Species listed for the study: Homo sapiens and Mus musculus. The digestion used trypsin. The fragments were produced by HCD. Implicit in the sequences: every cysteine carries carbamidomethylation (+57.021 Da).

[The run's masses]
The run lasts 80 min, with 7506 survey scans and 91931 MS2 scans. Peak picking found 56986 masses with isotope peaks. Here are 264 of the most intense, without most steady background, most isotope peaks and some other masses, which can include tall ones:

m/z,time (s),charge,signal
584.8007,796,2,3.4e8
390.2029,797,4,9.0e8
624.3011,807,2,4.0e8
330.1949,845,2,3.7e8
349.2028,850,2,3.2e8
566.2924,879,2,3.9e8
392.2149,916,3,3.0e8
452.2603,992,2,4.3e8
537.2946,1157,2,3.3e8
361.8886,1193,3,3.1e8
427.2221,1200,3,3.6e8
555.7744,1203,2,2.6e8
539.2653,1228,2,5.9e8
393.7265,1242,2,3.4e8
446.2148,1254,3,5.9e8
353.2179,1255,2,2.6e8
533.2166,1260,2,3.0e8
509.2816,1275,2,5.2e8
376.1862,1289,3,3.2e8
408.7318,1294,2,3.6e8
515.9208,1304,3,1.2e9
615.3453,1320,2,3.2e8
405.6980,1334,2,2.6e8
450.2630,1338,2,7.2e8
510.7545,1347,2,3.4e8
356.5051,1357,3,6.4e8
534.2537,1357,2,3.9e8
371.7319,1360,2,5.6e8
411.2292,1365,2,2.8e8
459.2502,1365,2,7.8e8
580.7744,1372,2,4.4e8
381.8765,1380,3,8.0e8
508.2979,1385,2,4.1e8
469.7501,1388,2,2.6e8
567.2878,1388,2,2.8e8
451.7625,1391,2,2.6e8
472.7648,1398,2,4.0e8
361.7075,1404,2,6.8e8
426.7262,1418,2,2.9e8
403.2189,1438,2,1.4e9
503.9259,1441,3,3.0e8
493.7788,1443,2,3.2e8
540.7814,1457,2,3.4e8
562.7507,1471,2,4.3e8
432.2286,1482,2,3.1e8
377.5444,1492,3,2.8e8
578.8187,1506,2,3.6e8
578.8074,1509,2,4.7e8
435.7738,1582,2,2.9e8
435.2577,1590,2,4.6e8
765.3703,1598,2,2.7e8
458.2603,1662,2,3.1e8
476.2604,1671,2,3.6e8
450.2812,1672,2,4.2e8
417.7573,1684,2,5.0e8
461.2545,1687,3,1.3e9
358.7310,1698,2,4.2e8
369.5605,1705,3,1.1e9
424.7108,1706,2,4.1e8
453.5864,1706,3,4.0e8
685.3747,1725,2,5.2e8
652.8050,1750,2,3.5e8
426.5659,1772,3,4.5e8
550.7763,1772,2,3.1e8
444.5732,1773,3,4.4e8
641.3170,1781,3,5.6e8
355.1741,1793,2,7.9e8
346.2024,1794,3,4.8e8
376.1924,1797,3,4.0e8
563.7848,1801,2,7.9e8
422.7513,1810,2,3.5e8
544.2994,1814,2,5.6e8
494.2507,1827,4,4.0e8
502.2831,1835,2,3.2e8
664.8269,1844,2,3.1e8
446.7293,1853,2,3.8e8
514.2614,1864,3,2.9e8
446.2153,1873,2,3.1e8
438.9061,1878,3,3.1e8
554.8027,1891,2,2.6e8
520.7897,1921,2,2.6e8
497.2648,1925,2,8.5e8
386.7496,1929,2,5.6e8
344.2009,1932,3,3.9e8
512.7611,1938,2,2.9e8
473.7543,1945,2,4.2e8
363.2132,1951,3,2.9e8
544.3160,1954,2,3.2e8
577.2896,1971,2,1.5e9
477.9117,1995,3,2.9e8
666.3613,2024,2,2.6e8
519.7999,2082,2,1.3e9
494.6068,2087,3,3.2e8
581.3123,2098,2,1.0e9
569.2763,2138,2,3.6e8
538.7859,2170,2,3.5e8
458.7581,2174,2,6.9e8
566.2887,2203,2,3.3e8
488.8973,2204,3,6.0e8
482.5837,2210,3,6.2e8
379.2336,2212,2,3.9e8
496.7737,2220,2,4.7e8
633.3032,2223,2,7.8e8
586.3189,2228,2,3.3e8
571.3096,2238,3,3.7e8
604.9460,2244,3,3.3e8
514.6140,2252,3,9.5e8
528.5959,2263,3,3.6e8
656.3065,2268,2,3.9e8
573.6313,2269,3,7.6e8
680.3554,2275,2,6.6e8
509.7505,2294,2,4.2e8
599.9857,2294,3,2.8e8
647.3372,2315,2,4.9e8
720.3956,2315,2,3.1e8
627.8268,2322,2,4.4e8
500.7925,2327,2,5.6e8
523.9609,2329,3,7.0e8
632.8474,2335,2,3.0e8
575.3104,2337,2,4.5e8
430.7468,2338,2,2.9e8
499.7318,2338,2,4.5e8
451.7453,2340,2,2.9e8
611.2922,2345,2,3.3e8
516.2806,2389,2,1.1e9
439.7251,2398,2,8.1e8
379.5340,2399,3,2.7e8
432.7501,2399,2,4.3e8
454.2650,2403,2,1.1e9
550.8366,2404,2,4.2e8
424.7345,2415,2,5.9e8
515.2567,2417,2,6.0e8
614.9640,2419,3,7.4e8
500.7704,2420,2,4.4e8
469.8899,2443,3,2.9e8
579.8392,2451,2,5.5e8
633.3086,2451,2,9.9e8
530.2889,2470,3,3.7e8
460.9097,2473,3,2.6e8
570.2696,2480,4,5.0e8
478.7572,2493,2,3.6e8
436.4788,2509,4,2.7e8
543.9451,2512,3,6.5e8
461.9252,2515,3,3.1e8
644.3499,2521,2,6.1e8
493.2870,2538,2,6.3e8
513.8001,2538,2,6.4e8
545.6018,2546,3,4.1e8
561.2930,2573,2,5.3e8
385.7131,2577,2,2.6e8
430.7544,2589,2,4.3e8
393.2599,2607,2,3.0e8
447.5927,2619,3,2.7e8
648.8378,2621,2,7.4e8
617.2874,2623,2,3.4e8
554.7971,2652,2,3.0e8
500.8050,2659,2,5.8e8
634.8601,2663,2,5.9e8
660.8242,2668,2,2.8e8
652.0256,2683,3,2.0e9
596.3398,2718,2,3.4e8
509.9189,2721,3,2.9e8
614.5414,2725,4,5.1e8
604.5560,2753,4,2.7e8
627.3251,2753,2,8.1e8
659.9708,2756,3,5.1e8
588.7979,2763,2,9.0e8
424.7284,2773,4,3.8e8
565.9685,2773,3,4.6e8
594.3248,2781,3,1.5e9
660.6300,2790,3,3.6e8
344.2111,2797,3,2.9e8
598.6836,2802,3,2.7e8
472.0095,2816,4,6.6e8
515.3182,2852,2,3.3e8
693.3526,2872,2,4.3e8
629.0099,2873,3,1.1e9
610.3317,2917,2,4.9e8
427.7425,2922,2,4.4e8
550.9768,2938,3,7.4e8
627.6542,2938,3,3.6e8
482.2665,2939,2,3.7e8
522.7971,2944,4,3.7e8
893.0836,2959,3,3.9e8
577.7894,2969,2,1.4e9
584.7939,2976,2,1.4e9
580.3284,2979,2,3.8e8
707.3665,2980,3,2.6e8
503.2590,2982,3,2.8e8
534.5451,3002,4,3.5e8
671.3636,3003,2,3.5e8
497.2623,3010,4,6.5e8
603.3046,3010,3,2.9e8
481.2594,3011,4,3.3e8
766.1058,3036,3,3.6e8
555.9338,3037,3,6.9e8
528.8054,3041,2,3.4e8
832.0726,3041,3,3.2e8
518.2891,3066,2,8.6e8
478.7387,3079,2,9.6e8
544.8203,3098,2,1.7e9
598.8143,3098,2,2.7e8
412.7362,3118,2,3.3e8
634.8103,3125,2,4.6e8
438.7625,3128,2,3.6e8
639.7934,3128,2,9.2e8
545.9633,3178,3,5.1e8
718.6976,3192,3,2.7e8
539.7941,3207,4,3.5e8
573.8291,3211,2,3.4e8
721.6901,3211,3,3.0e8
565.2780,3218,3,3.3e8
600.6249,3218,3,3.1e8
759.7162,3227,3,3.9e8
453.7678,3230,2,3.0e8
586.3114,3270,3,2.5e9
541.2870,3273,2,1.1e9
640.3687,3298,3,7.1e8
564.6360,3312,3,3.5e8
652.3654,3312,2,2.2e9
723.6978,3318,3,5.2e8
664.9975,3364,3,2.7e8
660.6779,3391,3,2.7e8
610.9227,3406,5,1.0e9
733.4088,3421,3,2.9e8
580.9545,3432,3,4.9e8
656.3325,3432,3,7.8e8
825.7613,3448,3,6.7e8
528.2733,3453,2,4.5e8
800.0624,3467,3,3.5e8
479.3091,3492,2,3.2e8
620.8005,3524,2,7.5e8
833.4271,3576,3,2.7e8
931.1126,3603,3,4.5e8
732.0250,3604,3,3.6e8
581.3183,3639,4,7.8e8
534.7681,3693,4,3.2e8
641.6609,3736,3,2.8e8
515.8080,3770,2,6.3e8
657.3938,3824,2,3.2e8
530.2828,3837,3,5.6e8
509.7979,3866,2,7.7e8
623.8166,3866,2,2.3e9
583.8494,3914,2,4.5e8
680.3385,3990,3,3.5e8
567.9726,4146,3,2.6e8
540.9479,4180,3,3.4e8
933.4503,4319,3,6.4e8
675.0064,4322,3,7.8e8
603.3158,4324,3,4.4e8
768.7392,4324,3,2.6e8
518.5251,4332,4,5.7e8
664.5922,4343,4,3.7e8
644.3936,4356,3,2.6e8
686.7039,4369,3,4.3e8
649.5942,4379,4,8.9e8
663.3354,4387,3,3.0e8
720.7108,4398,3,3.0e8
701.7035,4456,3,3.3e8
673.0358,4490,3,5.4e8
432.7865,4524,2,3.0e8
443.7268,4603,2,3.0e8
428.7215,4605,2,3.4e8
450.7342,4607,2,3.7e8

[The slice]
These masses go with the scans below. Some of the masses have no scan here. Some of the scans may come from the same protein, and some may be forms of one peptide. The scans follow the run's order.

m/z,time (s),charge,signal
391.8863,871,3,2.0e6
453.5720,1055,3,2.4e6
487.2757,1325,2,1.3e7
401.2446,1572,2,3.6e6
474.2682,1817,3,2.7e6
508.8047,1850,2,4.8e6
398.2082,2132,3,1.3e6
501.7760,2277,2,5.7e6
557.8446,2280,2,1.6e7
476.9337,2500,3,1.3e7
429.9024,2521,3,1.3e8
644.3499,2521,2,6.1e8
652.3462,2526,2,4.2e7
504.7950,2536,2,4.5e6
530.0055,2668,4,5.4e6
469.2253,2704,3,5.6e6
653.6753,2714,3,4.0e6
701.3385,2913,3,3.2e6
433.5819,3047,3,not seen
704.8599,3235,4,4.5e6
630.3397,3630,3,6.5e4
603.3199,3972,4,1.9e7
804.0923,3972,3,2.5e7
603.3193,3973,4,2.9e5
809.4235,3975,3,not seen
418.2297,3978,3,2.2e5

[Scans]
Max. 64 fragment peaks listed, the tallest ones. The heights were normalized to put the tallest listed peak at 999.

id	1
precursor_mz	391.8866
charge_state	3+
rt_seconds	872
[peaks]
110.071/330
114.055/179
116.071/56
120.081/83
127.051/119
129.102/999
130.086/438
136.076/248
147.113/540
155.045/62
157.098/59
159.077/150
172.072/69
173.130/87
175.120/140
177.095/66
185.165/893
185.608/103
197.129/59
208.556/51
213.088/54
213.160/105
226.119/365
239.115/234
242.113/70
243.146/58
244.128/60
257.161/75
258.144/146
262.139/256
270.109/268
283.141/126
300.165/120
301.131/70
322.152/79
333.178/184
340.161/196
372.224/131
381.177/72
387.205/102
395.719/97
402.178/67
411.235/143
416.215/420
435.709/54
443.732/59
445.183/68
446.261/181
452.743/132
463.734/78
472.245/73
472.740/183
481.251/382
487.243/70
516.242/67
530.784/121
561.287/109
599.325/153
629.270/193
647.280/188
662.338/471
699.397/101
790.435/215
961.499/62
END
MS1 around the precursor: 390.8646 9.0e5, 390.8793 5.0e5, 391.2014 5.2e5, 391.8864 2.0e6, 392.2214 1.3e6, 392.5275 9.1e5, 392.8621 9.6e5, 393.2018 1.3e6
Identified fragments: 147.113 = y1 +K | 262.139 = y2 +D | 333.178 = y3 +A | 446.261 = y4 +L | 561.287 = y5 +D | 662.338 = y6 +T | 790.435 = y7 +K | 395.719 = y7(2+) | 452.743 = y8(2+) +N | 961.499 = y9 +G | 481.251 = y9(2+) | 530.784 = y10(2+) +V | 213.160 = b2 +LV | 129.102 = y1-H2O | 130.086 = y1-NH3 | 244.128 = y2-H2O | 387.205 = y7-NH3(2+) | 443.732 = y8-H2O(2+) | 472.245 = y9-H2O(2+) | 472.740 = y9-NH3(2+) | 185.165 = a2 | 157.098 = VG internal | 172.072 = GN internal | 243.146 = NK internal | 300.165 = GNK internal
Suggested sequence: LVGNKTDLADK
Estimated probability: 99%

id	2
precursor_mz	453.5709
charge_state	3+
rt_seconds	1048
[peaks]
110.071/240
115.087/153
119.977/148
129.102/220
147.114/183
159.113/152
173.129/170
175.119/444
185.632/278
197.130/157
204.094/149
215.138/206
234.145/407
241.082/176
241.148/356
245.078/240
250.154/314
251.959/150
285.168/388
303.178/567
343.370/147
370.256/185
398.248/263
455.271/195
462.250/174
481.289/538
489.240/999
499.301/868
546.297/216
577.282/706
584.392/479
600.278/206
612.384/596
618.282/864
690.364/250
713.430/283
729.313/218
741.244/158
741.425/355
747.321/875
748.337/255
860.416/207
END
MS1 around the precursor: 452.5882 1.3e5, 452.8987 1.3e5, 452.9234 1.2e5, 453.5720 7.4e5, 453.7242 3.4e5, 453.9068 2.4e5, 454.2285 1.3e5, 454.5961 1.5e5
Identified fragments: 175.119 = y1 +R | 303.178 = y2 +Q | 489.240 = y4 +GE | 618.282 = y5 +E | 747.321 = y6 +E | 860.416 = y7 +I | 285.168 = b2 +RQ | 398.248 = b3 +I | 499.301 = b4 +T | 250.154 = b4(2+) | 612.384 = b5 +I | 741.425 = b6 +E | 600.278 = y5-H2O | 729.313 = y6-H2O | 481.289 = b4-H2O | 241.148 = b4-H2O(2+) | 370.256 = a3 | 584.392 = a5 | 713.430 = a6 | 197.130 = IT-H2O internal | 215.138 = IT internal
Suggested sequence: RQITIEEGEQR
Estimated probability: 99%

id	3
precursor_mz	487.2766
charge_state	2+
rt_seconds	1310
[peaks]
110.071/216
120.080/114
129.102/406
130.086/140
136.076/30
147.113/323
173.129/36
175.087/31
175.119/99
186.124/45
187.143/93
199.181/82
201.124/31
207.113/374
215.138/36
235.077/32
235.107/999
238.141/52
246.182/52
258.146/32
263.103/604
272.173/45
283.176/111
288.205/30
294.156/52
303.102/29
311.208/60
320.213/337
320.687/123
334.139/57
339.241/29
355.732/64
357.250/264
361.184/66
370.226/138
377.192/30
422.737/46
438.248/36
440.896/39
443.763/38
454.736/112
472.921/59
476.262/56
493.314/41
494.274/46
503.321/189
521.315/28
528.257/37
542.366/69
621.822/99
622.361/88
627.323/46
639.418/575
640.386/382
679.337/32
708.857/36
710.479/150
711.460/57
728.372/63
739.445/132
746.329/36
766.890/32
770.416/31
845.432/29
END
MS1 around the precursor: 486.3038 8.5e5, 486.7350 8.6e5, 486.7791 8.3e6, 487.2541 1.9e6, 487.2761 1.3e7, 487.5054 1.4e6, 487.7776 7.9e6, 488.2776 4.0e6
Identified fragments: 147.113 = y1 +K | 246.182 = y2 +V | 503.321 = y5 +GVT | 739.445 = y7 +VH | 370.226 = y7(2+) | 443.763 = y8(2+) +F | 235.107 = b2 +SF | 528.257 = b5 +VHG | 627.323 = b6 +V | 728.372 = b7 +T | 129.102 = y1-H2O | 130.086 = y1-NH3 | 215.138 = y4-NH3(2+) | 622.361 = y6-H2O | 207.113 = a2 | 173.129 = VT-CO internal | 201.124 = VT internal | 258.146 = GVT internal | 294.156 = VHG internal | 110.071 = H immonium | 120.080 = F immonium
Suggested sequence: SFVHGVTVK
Estimated probability: 99%

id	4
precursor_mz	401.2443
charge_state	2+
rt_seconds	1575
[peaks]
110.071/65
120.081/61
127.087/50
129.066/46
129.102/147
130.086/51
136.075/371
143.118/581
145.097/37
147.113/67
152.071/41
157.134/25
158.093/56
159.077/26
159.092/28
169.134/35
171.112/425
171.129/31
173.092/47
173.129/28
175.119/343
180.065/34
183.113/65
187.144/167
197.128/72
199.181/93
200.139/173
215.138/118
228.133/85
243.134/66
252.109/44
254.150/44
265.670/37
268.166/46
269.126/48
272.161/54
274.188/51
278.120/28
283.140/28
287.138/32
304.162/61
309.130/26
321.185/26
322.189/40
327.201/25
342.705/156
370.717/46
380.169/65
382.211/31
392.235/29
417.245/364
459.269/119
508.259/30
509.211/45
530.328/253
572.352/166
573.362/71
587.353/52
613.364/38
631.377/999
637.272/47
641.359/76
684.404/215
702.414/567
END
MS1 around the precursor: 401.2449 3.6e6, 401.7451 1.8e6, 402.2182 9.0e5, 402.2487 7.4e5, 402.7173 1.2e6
Identified fragments: 175.119 = y1 +R | 304.162 = y2 +E | 417.245 = y3 +L | 530.328 = y4 +L | 265.670 = y4(2+) | 631.377 = y5 +T | 702.414 = y6 +A | 171.112 = b2 +VA | 272.161 = b3 +T | 158.093 = y1-NH3 | 287.138 = y2-NH3 | 613.364 = y5-H2O | 684.404 = y6-H2O | 342.705 = y6-H2O(2+) | 254.150 = b3-H2O | 143.118 = a2 | 392.235 = precursor-H2O(2+) | 145.097 = AT-CO internal | 173.092 = AT internal | 187.144 = TL-CO internal | 197.128 = TL-H2O internal | 215.138 = TL internal | 243.134 = LE internal
Suggested sequence: VATLLER
Estimated probability: 99%

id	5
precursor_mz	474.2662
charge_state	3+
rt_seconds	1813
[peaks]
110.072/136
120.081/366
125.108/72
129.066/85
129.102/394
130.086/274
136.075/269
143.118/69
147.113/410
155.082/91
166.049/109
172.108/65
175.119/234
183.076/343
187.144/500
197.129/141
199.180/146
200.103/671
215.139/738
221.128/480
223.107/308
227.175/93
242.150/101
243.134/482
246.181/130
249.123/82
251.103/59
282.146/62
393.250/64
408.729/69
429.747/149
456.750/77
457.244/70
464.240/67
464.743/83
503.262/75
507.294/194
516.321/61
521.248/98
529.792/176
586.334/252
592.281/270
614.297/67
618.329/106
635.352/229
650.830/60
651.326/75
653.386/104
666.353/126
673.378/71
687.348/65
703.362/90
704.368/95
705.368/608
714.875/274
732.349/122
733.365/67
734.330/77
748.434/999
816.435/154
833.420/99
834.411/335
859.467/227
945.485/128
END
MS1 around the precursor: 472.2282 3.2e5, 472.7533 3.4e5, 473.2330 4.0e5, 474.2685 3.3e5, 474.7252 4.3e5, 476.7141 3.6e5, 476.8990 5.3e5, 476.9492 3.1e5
Identified fragments: 147.113 = y1 +K | 246.181 = y2 +V | 516.321 = y4 +NR | 653.386 = y5 +H | 816.435 = y6 +Y | 408.729 = y6(2+) | 945.485 = y7 +E | 529.792 = y8(2+) +L | 586.334 = y9(2+) +L | 249.123 = b2 +TF | 129.102 = y1-H2O | 130.086 = y1-NH3 | 464.240 = y7-H2O(2+) | 464.743 = y7-NH3(2+) | 221.128 = a2 | 110.072 = H immonium | 120.081 = F immonium | 136.075 = Y immonium
Suggested sequence: TFLLEYHNRVK selected as M+1
Estimated probability: 90%

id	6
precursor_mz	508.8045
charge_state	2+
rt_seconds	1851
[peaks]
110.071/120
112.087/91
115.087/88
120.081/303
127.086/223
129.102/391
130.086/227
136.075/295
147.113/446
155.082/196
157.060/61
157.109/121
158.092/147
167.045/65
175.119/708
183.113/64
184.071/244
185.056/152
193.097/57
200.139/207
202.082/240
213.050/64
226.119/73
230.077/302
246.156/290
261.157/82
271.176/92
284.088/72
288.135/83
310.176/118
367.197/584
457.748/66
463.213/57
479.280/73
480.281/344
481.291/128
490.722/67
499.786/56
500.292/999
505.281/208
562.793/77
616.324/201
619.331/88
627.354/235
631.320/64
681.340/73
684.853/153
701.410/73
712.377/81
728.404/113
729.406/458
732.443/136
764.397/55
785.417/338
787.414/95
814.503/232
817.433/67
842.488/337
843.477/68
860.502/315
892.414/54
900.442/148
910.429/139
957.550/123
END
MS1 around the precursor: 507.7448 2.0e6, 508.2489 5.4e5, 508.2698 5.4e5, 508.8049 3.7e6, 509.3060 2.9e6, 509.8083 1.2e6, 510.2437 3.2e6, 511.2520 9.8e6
Identified fragments: 175.119 = y1 +R | 732.443 = y6 | 860.502 = y7 +Q | 616.324 = b5 | 729.406 = b6 +L | 842.488 = b7 +L | 157.109 = y1-H2O | 158.092 = y1-NH3 | 271.176 = y2-NH3 | 843.477 = y7-NH3 | 712.377 = b6-NH3 | 701.410 = a6 | 500.292 = precursor-NH3(2+) | 112.087 = R-NH3 immonium
Suggested sequence: RQMSLLLR
Estimated probability: 99%

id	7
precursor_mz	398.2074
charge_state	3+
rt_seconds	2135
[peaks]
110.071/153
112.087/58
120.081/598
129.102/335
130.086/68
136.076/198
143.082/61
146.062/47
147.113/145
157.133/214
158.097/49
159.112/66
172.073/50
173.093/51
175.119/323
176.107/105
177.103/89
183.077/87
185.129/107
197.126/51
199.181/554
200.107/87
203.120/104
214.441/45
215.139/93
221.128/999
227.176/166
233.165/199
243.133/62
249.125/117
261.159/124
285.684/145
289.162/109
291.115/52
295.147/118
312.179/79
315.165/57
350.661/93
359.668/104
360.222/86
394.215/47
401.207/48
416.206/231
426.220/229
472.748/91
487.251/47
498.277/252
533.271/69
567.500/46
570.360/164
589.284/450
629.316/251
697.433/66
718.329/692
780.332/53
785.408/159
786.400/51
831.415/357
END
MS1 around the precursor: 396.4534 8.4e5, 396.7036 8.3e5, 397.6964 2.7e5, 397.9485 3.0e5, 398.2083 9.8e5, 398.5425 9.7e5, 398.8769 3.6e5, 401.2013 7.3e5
Identified fragments: 175.119 = y1 +R | 289.162 = y2 +N | 426.220 = y3 +H | 589.284 = y4 +Y | 295.147 = y4(2+) | 718.329 = y5 +E | 359.668 = y5(2+) | 831.415 = y6 +L | 416.206 = y6(2+) | 472.748 = y7(2+) +L | 249.125 = b2 +TF | 350.661 = y5-H2O(2+) | 221.128 = a2 | 199.181 = LL-CO internal | 215.139 = LE-CO internal | 227.176 = LL internal | 233.165 = FL-CO internal | 243.133 = LE internal | 261.159 = FL internal | 110.071 = H immonium | 112.087 = R-NH3 immonium | 120.081 = F immonium | 136.076 = Y immonium
Suggested sequence: TFLLEYHNR
Estimated probability: 99%

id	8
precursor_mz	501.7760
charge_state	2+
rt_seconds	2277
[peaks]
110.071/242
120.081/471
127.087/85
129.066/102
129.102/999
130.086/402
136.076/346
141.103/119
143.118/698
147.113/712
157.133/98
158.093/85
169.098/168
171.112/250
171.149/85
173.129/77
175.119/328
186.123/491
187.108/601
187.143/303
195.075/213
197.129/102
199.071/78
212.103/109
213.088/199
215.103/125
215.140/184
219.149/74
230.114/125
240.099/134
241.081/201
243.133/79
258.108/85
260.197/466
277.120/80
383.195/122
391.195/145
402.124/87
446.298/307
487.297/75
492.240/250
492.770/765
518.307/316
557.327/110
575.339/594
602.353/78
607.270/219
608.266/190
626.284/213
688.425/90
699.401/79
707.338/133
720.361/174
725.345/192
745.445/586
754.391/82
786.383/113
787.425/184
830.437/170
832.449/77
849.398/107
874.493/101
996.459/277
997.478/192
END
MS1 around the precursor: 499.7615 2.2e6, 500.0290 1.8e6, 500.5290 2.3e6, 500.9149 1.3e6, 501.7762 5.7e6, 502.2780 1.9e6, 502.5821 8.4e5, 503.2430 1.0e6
Identified fragments: 147.113 = y1 +K | 260.197 = y2 +L | 446.298 = y4 +SV | 575.339 = y5 +E | 688.425 = y6 +L | 745.445 = y7 +G | 874.493 = y8 +E | 258.108 = b2 +QE | 129.102 = y1-H2O | 130.086 = y1-NH3 | 215.140 = y4-NH3(2+) | 557.327 = y5-H2O | 240.099 = b2-H2O | 241.081 = b2-NH3 | 626.284 = b6-H2O | 725.345 = b7-H2O | 230.114 = a2 | 492.770 = precursor-H2O(2+)
Suggested sequence: QEGLESVLK
Estimated probability: 99%

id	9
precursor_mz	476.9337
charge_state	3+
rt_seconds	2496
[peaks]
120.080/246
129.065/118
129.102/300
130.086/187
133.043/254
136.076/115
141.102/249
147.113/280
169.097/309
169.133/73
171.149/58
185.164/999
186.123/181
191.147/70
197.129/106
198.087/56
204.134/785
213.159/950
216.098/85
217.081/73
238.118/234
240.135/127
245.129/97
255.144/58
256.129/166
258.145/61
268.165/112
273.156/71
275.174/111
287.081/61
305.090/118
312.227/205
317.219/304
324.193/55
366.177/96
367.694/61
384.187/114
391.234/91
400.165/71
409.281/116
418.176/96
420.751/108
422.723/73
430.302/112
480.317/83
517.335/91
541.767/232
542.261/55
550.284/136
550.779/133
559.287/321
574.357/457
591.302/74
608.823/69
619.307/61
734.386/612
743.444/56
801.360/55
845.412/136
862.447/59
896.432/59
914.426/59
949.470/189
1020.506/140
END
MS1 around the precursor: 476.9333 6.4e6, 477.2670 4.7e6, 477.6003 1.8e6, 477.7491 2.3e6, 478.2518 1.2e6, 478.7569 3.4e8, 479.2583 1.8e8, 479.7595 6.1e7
Identified fragments: 147.113 = y1 +K | 204.134 = y2 +G | 317.219 = y3 +I | 430.302 = y4 +L | 517.335 = y5 +S | 574.357 = y6 +G | 734.386 = y7 +C | 367.694 = y7(2+) | 862.447 = y8 +Q | 949.470 = y9 +S | 1020.506 = y10 +A | 559.287 = y11(2+) +P | 608.823 = y12(2+) +V | 213.159 = b2 +LV | 312.227 = b3 +V | 409.281 = b4 +P | 480.317 = b5 +A | 129.102 = y1-H2O | 130.086 = y1-NH3 | 186.123 = y2-H2O | 845.412 = y8-NH3 | 422.723 = y8-H2O(2+) | 550.284 = y11-H2O(2+) | 550.779 = y11-NH3(2+) | 185.164 = a2 | 141.102 = PA-CO internal | 169.097 = PA internal | 169.133 = VP-CO internal | 197.129 = VP internal | 198.087 = SQ-H2O internal | 216.098 = SQ internal | 238.118 = PAS-H2O internal | 240.135 = GSL-H2O internal | 256.129 = PAS internal | 258.145 = GSL internal | 268.165 = VPA internal | 287.081 = CGS-H2O internal | 305.090 = CGS internal | 384.187 = PASQ internal | 418.176 = CGSL internal | 133.043 = C(cam) immonium
Suggested sequence: LVVPASQCGSLIGK
Estimated probability: 99%

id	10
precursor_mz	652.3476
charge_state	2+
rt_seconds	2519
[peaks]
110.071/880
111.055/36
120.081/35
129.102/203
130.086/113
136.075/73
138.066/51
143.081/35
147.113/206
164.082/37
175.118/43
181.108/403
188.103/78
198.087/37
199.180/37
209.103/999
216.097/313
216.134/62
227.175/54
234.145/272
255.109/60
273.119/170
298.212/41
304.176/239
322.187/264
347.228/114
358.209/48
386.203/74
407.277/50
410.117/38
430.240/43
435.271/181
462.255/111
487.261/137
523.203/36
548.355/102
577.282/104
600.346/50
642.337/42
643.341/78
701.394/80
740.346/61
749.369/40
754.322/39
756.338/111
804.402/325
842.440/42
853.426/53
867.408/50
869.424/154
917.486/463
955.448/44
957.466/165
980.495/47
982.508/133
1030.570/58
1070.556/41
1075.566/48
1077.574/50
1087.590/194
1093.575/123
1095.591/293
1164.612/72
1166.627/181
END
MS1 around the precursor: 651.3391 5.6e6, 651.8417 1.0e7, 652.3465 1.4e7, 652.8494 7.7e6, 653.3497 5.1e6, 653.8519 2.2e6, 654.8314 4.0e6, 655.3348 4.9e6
Identified fragments: -
Suggested sequence: none found

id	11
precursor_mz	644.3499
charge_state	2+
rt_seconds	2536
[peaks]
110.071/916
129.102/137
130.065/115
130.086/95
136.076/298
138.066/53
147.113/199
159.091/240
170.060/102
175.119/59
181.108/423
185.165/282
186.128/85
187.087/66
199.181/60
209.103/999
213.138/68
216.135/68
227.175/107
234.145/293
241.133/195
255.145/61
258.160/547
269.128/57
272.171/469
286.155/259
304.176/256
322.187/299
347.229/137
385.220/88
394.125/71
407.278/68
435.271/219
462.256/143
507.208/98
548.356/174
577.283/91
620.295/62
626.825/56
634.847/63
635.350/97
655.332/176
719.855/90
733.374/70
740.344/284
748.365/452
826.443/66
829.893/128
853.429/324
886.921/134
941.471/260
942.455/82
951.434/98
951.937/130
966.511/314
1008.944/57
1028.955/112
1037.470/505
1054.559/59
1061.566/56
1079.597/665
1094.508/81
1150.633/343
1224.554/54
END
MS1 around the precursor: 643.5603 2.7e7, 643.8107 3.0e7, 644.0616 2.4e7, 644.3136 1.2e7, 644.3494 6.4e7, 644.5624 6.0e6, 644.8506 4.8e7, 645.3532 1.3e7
Identified fragments: 147.113 = y1 +K | 234.145 = y2 +S | 347.229 = y3 +L | 462.256 = y4 +D | 577.283 = y5 +D | 740.344 = y6 +Y | 853.429 = y7 +I | 966.511 = y8 +I | 1079.597 = y9 +L | 1150.633 = y10 +A | 209.103 = b2 +HA | 322.187 = b3 +L | 435.271 = b4 +I | 548.356 = b5 +I | 826.443 = b7 +YD | 941.471 = b8 +D | 1054.559 = b9 +L | 129.102 = y1-H2O | 130.086 = y1-NH3 | 216.135 = y2-H2O | 304.176 = b3-H2O | 181.108 = a2 | 407.278 = a4 | 635.350 = precursor-H2O(2+) | 199.181 = LI-CO internal | 227.175 = LI internal | 394.125 = YDD internal | 507.208 = IYDD internal | 110.071 = H immonium | 136.076 = Y immonium
Suggested sequence: HALIIYDDLSK
Estimated probability: 99%

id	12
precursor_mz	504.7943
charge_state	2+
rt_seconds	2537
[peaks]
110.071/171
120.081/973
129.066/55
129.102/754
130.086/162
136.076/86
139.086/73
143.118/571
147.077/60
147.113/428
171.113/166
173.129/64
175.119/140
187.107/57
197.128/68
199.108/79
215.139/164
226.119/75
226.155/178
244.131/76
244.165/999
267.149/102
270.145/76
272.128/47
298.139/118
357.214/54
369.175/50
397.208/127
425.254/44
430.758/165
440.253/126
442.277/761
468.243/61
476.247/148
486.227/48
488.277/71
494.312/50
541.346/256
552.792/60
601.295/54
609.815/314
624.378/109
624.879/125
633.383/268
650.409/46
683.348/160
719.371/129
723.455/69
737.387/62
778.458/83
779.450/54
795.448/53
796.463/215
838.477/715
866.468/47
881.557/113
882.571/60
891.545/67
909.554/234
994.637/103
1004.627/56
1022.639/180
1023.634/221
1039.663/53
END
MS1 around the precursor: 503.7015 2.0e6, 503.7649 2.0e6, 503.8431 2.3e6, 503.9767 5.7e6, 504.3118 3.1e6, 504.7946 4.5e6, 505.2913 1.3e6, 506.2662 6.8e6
Identified fragments: 175.119 = y1 +R | 442.277 = y4 +PIG | 541.346 = y5 +V | 723.455 = y7 +S[-18.0106]L | 838.477 = y8 +D | 171.113 = b2 +AV | 468.243 = b5 +DS[-18.0106]L | 425.254 = y4-NH3 | 143.118 = a2 | 440.253 = a5 | 298.139 = DS[-18.0106]L internal | 397.208 = VDS[-18.0106]L internal
Suggested sequence: AVDS[-18.0106]LVPIGR
Estimated probability: 80%
Other possibilities: AVD[-18.0106]SLVPIGR (prob. 10%)
Positional isomers that this scan does not fully resolve.

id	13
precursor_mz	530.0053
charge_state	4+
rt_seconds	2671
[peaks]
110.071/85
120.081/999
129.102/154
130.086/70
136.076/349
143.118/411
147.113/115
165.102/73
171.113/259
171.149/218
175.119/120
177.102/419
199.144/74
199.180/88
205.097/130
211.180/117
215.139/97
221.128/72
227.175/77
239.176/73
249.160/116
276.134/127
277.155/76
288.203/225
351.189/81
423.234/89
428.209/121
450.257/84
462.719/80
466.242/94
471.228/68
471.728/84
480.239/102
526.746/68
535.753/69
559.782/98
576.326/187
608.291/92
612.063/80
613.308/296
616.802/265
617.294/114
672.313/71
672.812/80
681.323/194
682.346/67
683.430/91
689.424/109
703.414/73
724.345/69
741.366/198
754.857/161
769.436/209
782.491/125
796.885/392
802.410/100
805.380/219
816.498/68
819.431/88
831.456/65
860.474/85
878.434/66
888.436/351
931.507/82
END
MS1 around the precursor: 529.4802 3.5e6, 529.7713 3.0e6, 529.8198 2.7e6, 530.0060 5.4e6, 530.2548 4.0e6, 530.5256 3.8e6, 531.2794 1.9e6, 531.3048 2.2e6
Identified fragments: 147.113 = y1 +K | 423.234 = y7(2+) | 559.782 = y10(2+) +SAD | 616.802 = y11(2+) +N | 681.323 = y12(2+) +E | 754.857 = y13(2+) +F | 805.380 = y14(2+) +T | 205.097 = b2 +GF | 129.102 = y1-H2O | 130.086 = y1-NH3 | 608.291 = y11-NH3(2+) | 672.313 = y12-H2O(2+) | 672.812 = y12-NH3(2+) | 177.102 = a2 | 120.081 = F immonium
Suggested sequence: GFGFVTFENSADADRAREK
Estimated probability: 90%

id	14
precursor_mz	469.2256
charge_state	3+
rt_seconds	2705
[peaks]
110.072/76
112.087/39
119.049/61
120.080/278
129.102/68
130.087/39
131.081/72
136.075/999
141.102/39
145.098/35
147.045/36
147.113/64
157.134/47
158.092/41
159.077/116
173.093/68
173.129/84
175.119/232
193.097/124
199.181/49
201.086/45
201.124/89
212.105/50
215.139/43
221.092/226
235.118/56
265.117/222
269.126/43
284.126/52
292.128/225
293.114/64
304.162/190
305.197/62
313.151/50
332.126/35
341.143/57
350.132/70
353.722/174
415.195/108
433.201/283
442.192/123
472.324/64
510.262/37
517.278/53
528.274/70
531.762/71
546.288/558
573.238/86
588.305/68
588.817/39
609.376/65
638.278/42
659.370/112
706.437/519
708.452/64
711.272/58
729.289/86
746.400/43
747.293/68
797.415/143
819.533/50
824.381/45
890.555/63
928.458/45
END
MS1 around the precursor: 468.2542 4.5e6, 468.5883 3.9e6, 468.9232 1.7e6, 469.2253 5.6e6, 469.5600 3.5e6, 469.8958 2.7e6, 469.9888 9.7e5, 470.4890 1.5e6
Identified fragments: 175.119 = y1 +R | 304.162 = y2 +E | 433.201 = y3 +E | 546.288 = y4 +L | 659.370 = y5 +I | 746.400 = y6 +S | 159.077 = b2 +TG | 747.293 = b8 | 158.092 = y1-NH3 | 415.195 = y3-H2O | 528.274 = y4-H2O | 797.415 = y7-H2O | 928.458 = y8-H2O | 313.151 = b4-H2O | 442.192 = b5-H2O | 573.238 = b6-H2O | 729.289 = b8-H2O | 131.081 = a2 | 332.126 = AEM internal | 112.087 = R-NH3 immonium
Suggested sequence: TGTAEMS[-18.0106]SILEER
Estimated probability: 35%
Other possibilities: TGT[-18.0106]AEMSSILEER (prob. 30%); TGTAE[-18.0106]MSSILEER (prob. 15%)
Positional isomers that this scan does not fully resolve.

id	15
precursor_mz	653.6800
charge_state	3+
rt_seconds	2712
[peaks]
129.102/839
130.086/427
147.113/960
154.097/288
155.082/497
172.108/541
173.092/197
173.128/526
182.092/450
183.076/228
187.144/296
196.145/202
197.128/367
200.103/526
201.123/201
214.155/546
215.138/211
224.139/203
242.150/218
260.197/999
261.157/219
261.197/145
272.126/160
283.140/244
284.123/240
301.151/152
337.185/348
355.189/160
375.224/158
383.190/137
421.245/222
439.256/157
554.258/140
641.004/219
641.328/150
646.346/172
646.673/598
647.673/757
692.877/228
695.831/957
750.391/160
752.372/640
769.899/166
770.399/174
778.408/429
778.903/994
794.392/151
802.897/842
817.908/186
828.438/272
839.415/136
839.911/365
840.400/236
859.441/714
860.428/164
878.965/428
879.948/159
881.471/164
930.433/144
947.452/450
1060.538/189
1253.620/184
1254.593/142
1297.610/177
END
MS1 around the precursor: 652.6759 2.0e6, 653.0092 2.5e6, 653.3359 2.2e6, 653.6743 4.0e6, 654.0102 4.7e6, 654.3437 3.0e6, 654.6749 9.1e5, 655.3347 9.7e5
Identified fragments: 147.113 = y1 +K | 261.157 = y2 +N | 860.428 = y7 | 947.452 = y8 +S | 1060.538 = y9 +L | 695.831 = y12(2+) +SNE | 752.372 = y13(2+) +L | 802.897 = y14(2+) +T | 859.441 = y15(2+) +L | 242.150 = b2 +QL | 129.102 = y1-H2O | 130.086 = y1-NH3 | 930.433 = y8-NH3 | 794.392 = y14-NH3(2+) | 224.139 = b2-H2O | 439.256 = b4-NH3 | 881.471 = b8-H2O | 214.155 = a2 | 647.673 = precursor-H2O(3+)
Suggested sequence: QLLTLSNELSQARDENK
Estimated probability: 90%

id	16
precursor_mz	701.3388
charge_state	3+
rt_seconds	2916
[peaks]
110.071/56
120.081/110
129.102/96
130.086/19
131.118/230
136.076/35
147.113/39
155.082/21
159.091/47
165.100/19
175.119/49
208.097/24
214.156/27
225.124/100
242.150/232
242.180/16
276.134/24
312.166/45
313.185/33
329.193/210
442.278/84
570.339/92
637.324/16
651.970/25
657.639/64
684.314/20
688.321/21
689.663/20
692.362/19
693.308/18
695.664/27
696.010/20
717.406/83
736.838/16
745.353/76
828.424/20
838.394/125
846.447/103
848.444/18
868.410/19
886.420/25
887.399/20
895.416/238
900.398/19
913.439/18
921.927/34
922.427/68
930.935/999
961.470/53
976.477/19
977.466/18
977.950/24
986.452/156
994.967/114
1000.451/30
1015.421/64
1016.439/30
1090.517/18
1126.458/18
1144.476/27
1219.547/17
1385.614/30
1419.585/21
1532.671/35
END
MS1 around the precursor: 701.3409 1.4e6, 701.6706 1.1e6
Identified fragments: 175.119 = y1 +R | 329.193 = y3 +PG | 165.100 = y3(2+) | 442.278 = y4 +I | 570.339 = y5 +Q | 717.406 = y6 +F | 846.447 = y7 +E | 961.470 = y8 +D | 1090.517 = y9 +E | 1219.547 = y10 +E | 745.353 = y12(2+) +NR | 838.394 = y13(2+) +W | 895.416 = y14(2+) +N | 930.935 = y15(2+) +A | 994.967 = y16(2+) +Q | 242.150 = b2 +LQ | 313.185 = b3 +A | 1385.614 = b11 | 693.308 = b11(2+) | 1532.671 = b12 +F | 312.166 = y3-NH3 | 828.424 = y7-H2O | 736.838 = y12-NH3(2+) | 886.420 = y14-H2O(2+) | 921.927 = y15-H2O(2+) | 922.427 = y15-NH3(2+) | 986.452 = y16-NH3(2+) | 225.124 = b2-NH3 | 214.156 = a2 | 695.664 = precursor-NH3(3+) | 155.082 = PG internal | 276.134 = FQ internal | 120.081 = F immonium | 159.091 = W immonium
Suggested sequence: LQANWNREEDEFQIPGR
Estimated probability: 99%

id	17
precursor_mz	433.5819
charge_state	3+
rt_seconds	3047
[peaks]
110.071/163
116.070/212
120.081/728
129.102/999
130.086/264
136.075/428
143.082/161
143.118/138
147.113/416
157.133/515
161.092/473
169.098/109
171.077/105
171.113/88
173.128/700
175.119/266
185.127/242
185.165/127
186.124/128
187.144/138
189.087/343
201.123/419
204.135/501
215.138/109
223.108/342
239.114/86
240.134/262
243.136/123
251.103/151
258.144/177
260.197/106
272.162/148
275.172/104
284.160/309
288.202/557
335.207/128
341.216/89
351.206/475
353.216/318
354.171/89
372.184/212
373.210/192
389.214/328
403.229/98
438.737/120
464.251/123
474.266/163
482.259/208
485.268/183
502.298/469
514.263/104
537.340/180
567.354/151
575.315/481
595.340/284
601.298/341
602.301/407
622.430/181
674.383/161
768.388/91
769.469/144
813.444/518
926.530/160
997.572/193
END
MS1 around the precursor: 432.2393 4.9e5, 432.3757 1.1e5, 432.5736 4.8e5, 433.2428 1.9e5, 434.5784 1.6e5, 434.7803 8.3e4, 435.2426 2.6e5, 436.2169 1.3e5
Identified fragments: 147.113 = y1 +K | 275.172 = y2 +Q | 389.214 = y3 +N | 502.298 = y4 +I | 813.444 = y7 +DT[-18.0106]I | 926.530 = y8 +I | 997.572 = y9 +A | 189.087 = b2 +TS | 373.210 = b4 +IA | 129.102 = y1-H2O | 130.086 = y1-NH3 | 258.144 = y2-NH3 | 372.184 = y3-NH3 | 485.268 = y4-NH3 | 243.136 = y4-NH3(2+) | 171.077 = b2-H2O | 284.160 = b3-H2O | 161.092 = a2 | 272.162 = SIA internal | 341.216 = IIN internal
Suggested sequence: TSIAIDT[-18.0106]IINQK
Estimated probability: 55%
Other possibilities: TSIAID[-18.0106]TIINQK (prob. 30%)
Positional isomers that this scan does not fully resolve.

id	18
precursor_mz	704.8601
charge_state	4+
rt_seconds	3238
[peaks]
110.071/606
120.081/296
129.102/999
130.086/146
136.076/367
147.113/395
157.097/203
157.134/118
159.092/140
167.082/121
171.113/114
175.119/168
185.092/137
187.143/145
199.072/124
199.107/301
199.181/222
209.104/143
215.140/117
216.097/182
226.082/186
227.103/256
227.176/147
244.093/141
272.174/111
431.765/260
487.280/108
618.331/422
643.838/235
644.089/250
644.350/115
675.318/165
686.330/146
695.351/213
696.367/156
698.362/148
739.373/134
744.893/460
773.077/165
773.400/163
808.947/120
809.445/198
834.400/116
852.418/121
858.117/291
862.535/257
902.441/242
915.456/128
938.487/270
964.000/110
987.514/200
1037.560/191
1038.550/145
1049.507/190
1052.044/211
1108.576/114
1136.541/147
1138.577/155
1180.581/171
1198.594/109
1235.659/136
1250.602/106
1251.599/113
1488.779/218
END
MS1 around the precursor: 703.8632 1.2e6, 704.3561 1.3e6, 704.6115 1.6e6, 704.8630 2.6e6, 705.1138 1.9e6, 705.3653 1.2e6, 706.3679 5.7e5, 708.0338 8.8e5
Identified fragments: -
Suggested sequence: none found

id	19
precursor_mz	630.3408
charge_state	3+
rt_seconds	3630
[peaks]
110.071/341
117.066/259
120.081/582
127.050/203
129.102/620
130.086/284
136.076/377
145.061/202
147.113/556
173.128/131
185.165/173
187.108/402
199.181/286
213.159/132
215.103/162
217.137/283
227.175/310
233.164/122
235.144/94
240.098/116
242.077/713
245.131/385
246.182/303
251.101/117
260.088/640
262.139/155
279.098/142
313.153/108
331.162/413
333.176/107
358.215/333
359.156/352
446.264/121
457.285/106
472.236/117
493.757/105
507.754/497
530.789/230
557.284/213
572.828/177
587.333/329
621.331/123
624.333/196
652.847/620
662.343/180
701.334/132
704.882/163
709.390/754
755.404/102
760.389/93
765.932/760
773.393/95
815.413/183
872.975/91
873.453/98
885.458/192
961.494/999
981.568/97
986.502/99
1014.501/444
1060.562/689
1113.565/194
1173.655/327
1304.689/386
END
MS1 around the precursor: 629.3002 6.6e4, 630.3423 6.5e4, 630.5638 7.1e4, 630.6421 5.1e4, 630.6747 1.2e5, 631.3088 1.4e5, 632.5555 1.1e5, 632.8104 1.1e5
Relative to scan 1, this peptide measures about 715.36 Da heavier. Recurring here: scan 1's y1, y2, y3, y4, y6, y9 and y10(2+).
Identified fragments: 147.113 = y1 +K | 262.139 = y2 +D | 333.176 = y3 +A | 446.264 = y4 +L | 662.343 = y6 +TD | 961.494 = y9 +GNK | 1060.562 = y10 +V | 530.789 = y10(2+) | 1173.655 = y11 +L | 587.333 = y11(2+) | 1304.689 = y12 +M | 652.847 = y12(2+) | 709.390 = y13(2+) +I | 765.932 = y14(2+) +I | 872.975 = y16(2+) +DV | 145.061 = b2 +GS | 260.088 = b3 +D | 359.156 = b4 +V | 472.236 = b5 +I | 129.102 = y1-H2O | 130.086 = y1-NH3 | 127.050 = b2-H2O | 242.077 = b3-H2O | 117.066 = a2 | 331.162 = a4 | 624.333 = precursor-H2O(3+) | 185.165 = VI-CO internal | 187.108 = DV-CO internal | 199.181 = II-CO internal | 213.159 = VI internal | 215.103 = DV internal | 217.137 = IM-CO internal | 227.175 = II internal | 245.131 = IM internal | 358.215 = IIM internal | 457.285 = VIIM internal
Suggested sequence: GSDVIIMLVGNKTDLADK
Estimated probability: 99%

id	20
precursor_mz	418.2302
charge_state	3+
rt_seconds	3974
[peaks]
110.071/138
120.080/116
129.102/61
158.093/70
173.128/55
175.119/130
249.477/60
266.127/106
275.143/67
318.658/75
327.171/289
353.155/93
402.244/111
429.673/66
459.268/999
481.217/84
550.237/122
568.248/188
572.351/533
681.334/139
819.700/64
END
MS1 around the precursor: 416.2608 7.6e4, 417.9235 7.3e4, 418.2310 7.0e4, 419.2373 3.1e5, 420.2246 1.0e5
Identified fragments: 175.119 = y1 +R | 402.244 = y3 +NI | 459.268 = y4 +G | 572.351 = y5 +L | 353.155 = b3 +SQH | 481.217 = b4 +Q | 568.248 = b5 +S | 681.334 = b6 +L | 158.093 = y1-NH3 | 550.237 = b5-H2O | 266.127 = QH internal | 110.071 = H immonium
Suggested sequence: SQHQSLLGNIR
Estimated probability: 99%

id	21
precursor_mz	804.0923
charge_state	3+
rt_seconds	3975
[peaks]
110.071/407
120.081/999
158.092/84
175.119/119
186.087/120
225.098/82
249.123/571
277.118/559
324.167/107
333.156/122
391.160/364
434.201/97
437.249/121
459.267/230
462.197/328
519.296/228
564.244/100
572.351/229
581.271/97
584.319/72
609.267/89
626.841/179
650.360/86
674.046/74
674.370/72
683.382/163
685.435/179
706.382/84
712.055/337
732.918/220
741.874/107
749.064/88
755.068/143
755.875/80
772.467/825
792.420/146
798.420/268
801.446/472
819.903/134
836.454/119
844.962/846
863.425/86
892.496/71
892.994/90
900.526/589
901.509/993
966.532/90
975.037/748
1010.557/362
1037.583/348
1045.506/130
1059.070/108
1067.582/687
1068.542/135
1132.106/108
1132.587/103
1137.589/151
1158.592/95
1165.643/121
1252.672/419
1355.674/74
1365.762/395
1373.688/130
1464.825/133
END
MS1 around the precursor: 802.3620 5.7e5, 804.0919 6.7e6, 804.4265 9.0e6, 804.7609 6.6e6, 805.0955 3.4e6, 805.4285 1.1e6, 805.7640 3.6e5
Relative to scan 20, this peptide measures about 1157.59 Da heavier. Shared peaks include scan 20's y1, y4 and y5.
Identified fragments: 175.119 = y1 +R | 459.267 = y4 +GNI | 572.351 = y5 +L | 685.435 = y6 +L | 772.467 = y7 +S | 900.526 = y8 +Q | 1037.583 = y9 +H | 519.296 = y9(2+) | 1165.643 = y10 +Q | 1252.672 = y11 +S | 626.841 = y11(2+) | 1365.762 = y12 +I | 683.382 = y12(2+) | 1464.825 = y13 +V | 732.918 = y13(2+) | 801.446 = y14(2+) +H | 844.962 = y15(2+) +S | 901.509 = y16(2+) +L | 975.037 = y17(2+) +F | 1010.557 = y18(2+) +A | 1067.582 = y19(2+) +N | 712.055 = y19(3+) | 1132.106 = y20(2+) +E | 755.068 = y20(3+) | 277.118 = b2 +FE | 391.160 = b3 +N | 462.197 = b4 +A | 609.267 = b5 +F | 1045.506 = b9 | 1158.592 = b10 +I | 1373.688 = b12 +SQ | 755.875 = b13(2+) +H | 819.903 = b14(2+) +Q | 863.425 = b15(2+) +S | 158.092 = y1-NH3 | 836.454 = y15-NH3(2+) | 892.496 = y16-H2O(2+) | 892.994 = y16-NH3(2+) | 966.532 = y17-NH3(2+) | 1059.070 = y19-NH3(2+) | 1355.674 = b12-H2O | 249.123 = a2 | 434.201 = a4 | 581.271 = a5 | 798.420 = precursor-NH3(3+) | 186.087 = NA internal | 225.098 = SH internal | 324.167 = SHV internal | 333.156 = NAF internal | 437.249 = LSHV internal | 110.071 = H immonium | 120.081 = F immonium
Suggested sequence: FENAFLSHVISQHQSLLGNIR
Estimated probability: 99%

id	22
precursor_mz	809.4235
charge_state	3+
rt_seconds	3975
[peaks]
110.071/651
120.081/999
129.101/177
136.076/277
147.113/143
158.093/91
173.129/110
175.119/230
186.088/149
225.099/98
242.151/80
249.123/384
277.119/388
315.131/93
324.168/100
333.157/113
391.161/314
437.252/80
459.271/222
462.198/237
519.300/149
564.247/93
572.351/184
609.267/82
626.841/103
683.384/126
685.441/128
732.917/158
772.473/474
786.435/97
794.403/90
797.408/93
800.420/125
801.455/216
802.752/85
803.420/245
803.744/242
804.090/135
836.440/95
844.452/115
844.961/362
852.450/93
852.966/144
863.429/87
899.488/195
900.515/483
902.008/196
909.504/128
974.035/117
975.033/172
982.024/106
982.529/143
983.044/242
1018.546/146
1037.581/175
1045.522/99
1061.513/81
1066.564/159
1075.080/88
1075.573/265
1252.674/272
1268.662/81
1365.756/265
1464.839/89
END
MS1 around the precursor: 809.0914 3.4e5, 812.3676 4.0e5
Identified fragments: 175.119 = y1 +R | 459.271 = y4 +GNI | 572.351 = y5 +L | 685.441 = y6 +L | 772.473 = y7 +S | 900.515 = y8 +Q | 1037.581 = y9 +H | 519.300 = y9(2+) | 1252.674 = y11 +SQ | 626.841 = y11(2+) | 1365.756 = y12 +I | 683.384 = y12(2+) | 1464.839 = y13 +V | 732.917 = y13(2+) | 852.966 = y15(2+) +SH[+15.9949] | 909.504 = y16(2+) +L | 983.044 = y17(2+) +F | 1018.546 = y18(2+) +A | 1075.573 = y19(2+) +N | 277.119 = b2 +FE | 391.161 = b3 +N | 462.198 = b4 +A | 609.267 = b5 +F | 1061.513 = b9 | 158.093 = y1-NH3 | 844.452 = y15-NH3(2+) | 974.035 = y17-H2O(2+) | 1066.564 = y19-H2O(2+) | 249.123 = a2 | 803.420 = precursor-H2O(3+) | 803.744 = precursor-NH3(3+) | 186.088 = NA internal | 315.131 = ENA internal | 333.157 = NAF internal | 110.071 = H immonium | 120.081 = F immonium
Suggested sequence: FENAFLSH[+15.9949]VISQHQSLLGNIR
Estimated probability: 45%

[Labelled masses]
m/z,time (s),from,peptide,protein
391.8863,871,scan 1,LVGNKTDLADK,Rab6b (or a close relative)
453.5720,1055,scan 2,RQITIEEGEQR,Rab6b
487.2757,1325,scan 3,SFVHGVTVK,Gabrb3 (or a close relative)
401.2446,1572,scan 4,VATLLER,Ptpn23
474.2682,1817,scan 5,TFLLEYHNRVK selected as M+1,Snx6
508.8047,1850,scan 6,RQMSLLLR,Atp5f1a
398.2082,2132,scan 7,TFLLEYHNR,Snx6
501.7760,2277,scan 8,QEGLESVLK,Jup
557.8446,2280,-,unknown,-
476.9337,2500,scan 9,LVVPASQCGSLIGK,Pcbp2 (or a close relative)
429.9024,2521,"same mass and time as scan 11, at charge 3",HALIIYDDLSK,Atp5f1a
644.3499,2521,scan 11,HALIIYDDLSK,Atp5f1a
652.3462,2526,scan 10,unknown,-
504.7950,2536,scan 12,AVDS[-18.0106]LVPIGR (site uncertain),Atp5f1a
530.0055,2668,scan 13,GFGFVTFENSADADRAREK,Rbfox1 (or a close relative)
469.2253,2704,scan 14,TGTAEMS[-18.0106]SILEER (only a guess),"Atp5f1a, if the peptide is right"
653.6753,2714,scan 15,QLLTLSNELSQARDENK,Ezr
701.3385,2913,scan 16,LQANWNREEDEFQIPGR,Spart
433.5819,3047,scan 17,TSIAIDT[-18.0106]IINQK (site uncertain),Atp5f1a
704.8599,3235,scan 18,unknown,-
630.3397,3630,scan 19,GSDVIIMLVGNKTDLADK,Rab6b (or a close relative)
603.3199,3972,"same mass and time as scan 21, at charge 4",FENAFLSHVISQHQSLLGNIR,Atp5f1a
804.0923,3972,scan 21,FENAFLSHVISQHQSLLGNIR,Atp5f1a
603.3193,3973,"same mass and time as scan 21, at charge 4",FENAFLSHVISQHQSLLGNIR,Atp5f1a
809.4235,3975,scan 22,FENAFLSH[+15.9949]VISQHQSLLGNIR (only a guess),"Atp5f1a, if the peptide is right"
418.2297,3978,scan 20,SQHQSLLGNIR,Atp5f1a

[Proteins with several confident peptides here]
- Scans 1, 2 and 19: 3 peptides of Ras-related protein Rab-6B (Rab6b, P61294). These scans cover residues 116-144 of its 208 residues. 2 of the peptides could also come from a close relative.
- Scans 5 and 7: 2 peptides of Sorting nexin-6 (Snx6, Q6P8X1). These scans cover residues 215-225 of its 406 residues.
- Scans 6, 11, 12, 17, 20 and 21: 6 peptides of ATP synthase F(1) complex subunit alpha, mitochondrial (Atp5f1a, Q03265). These scans cover residues 195-204, 219-230, 306-316, 322-329 and 507-527 of its 553 residues. Scans 14 and 22 may belong here too.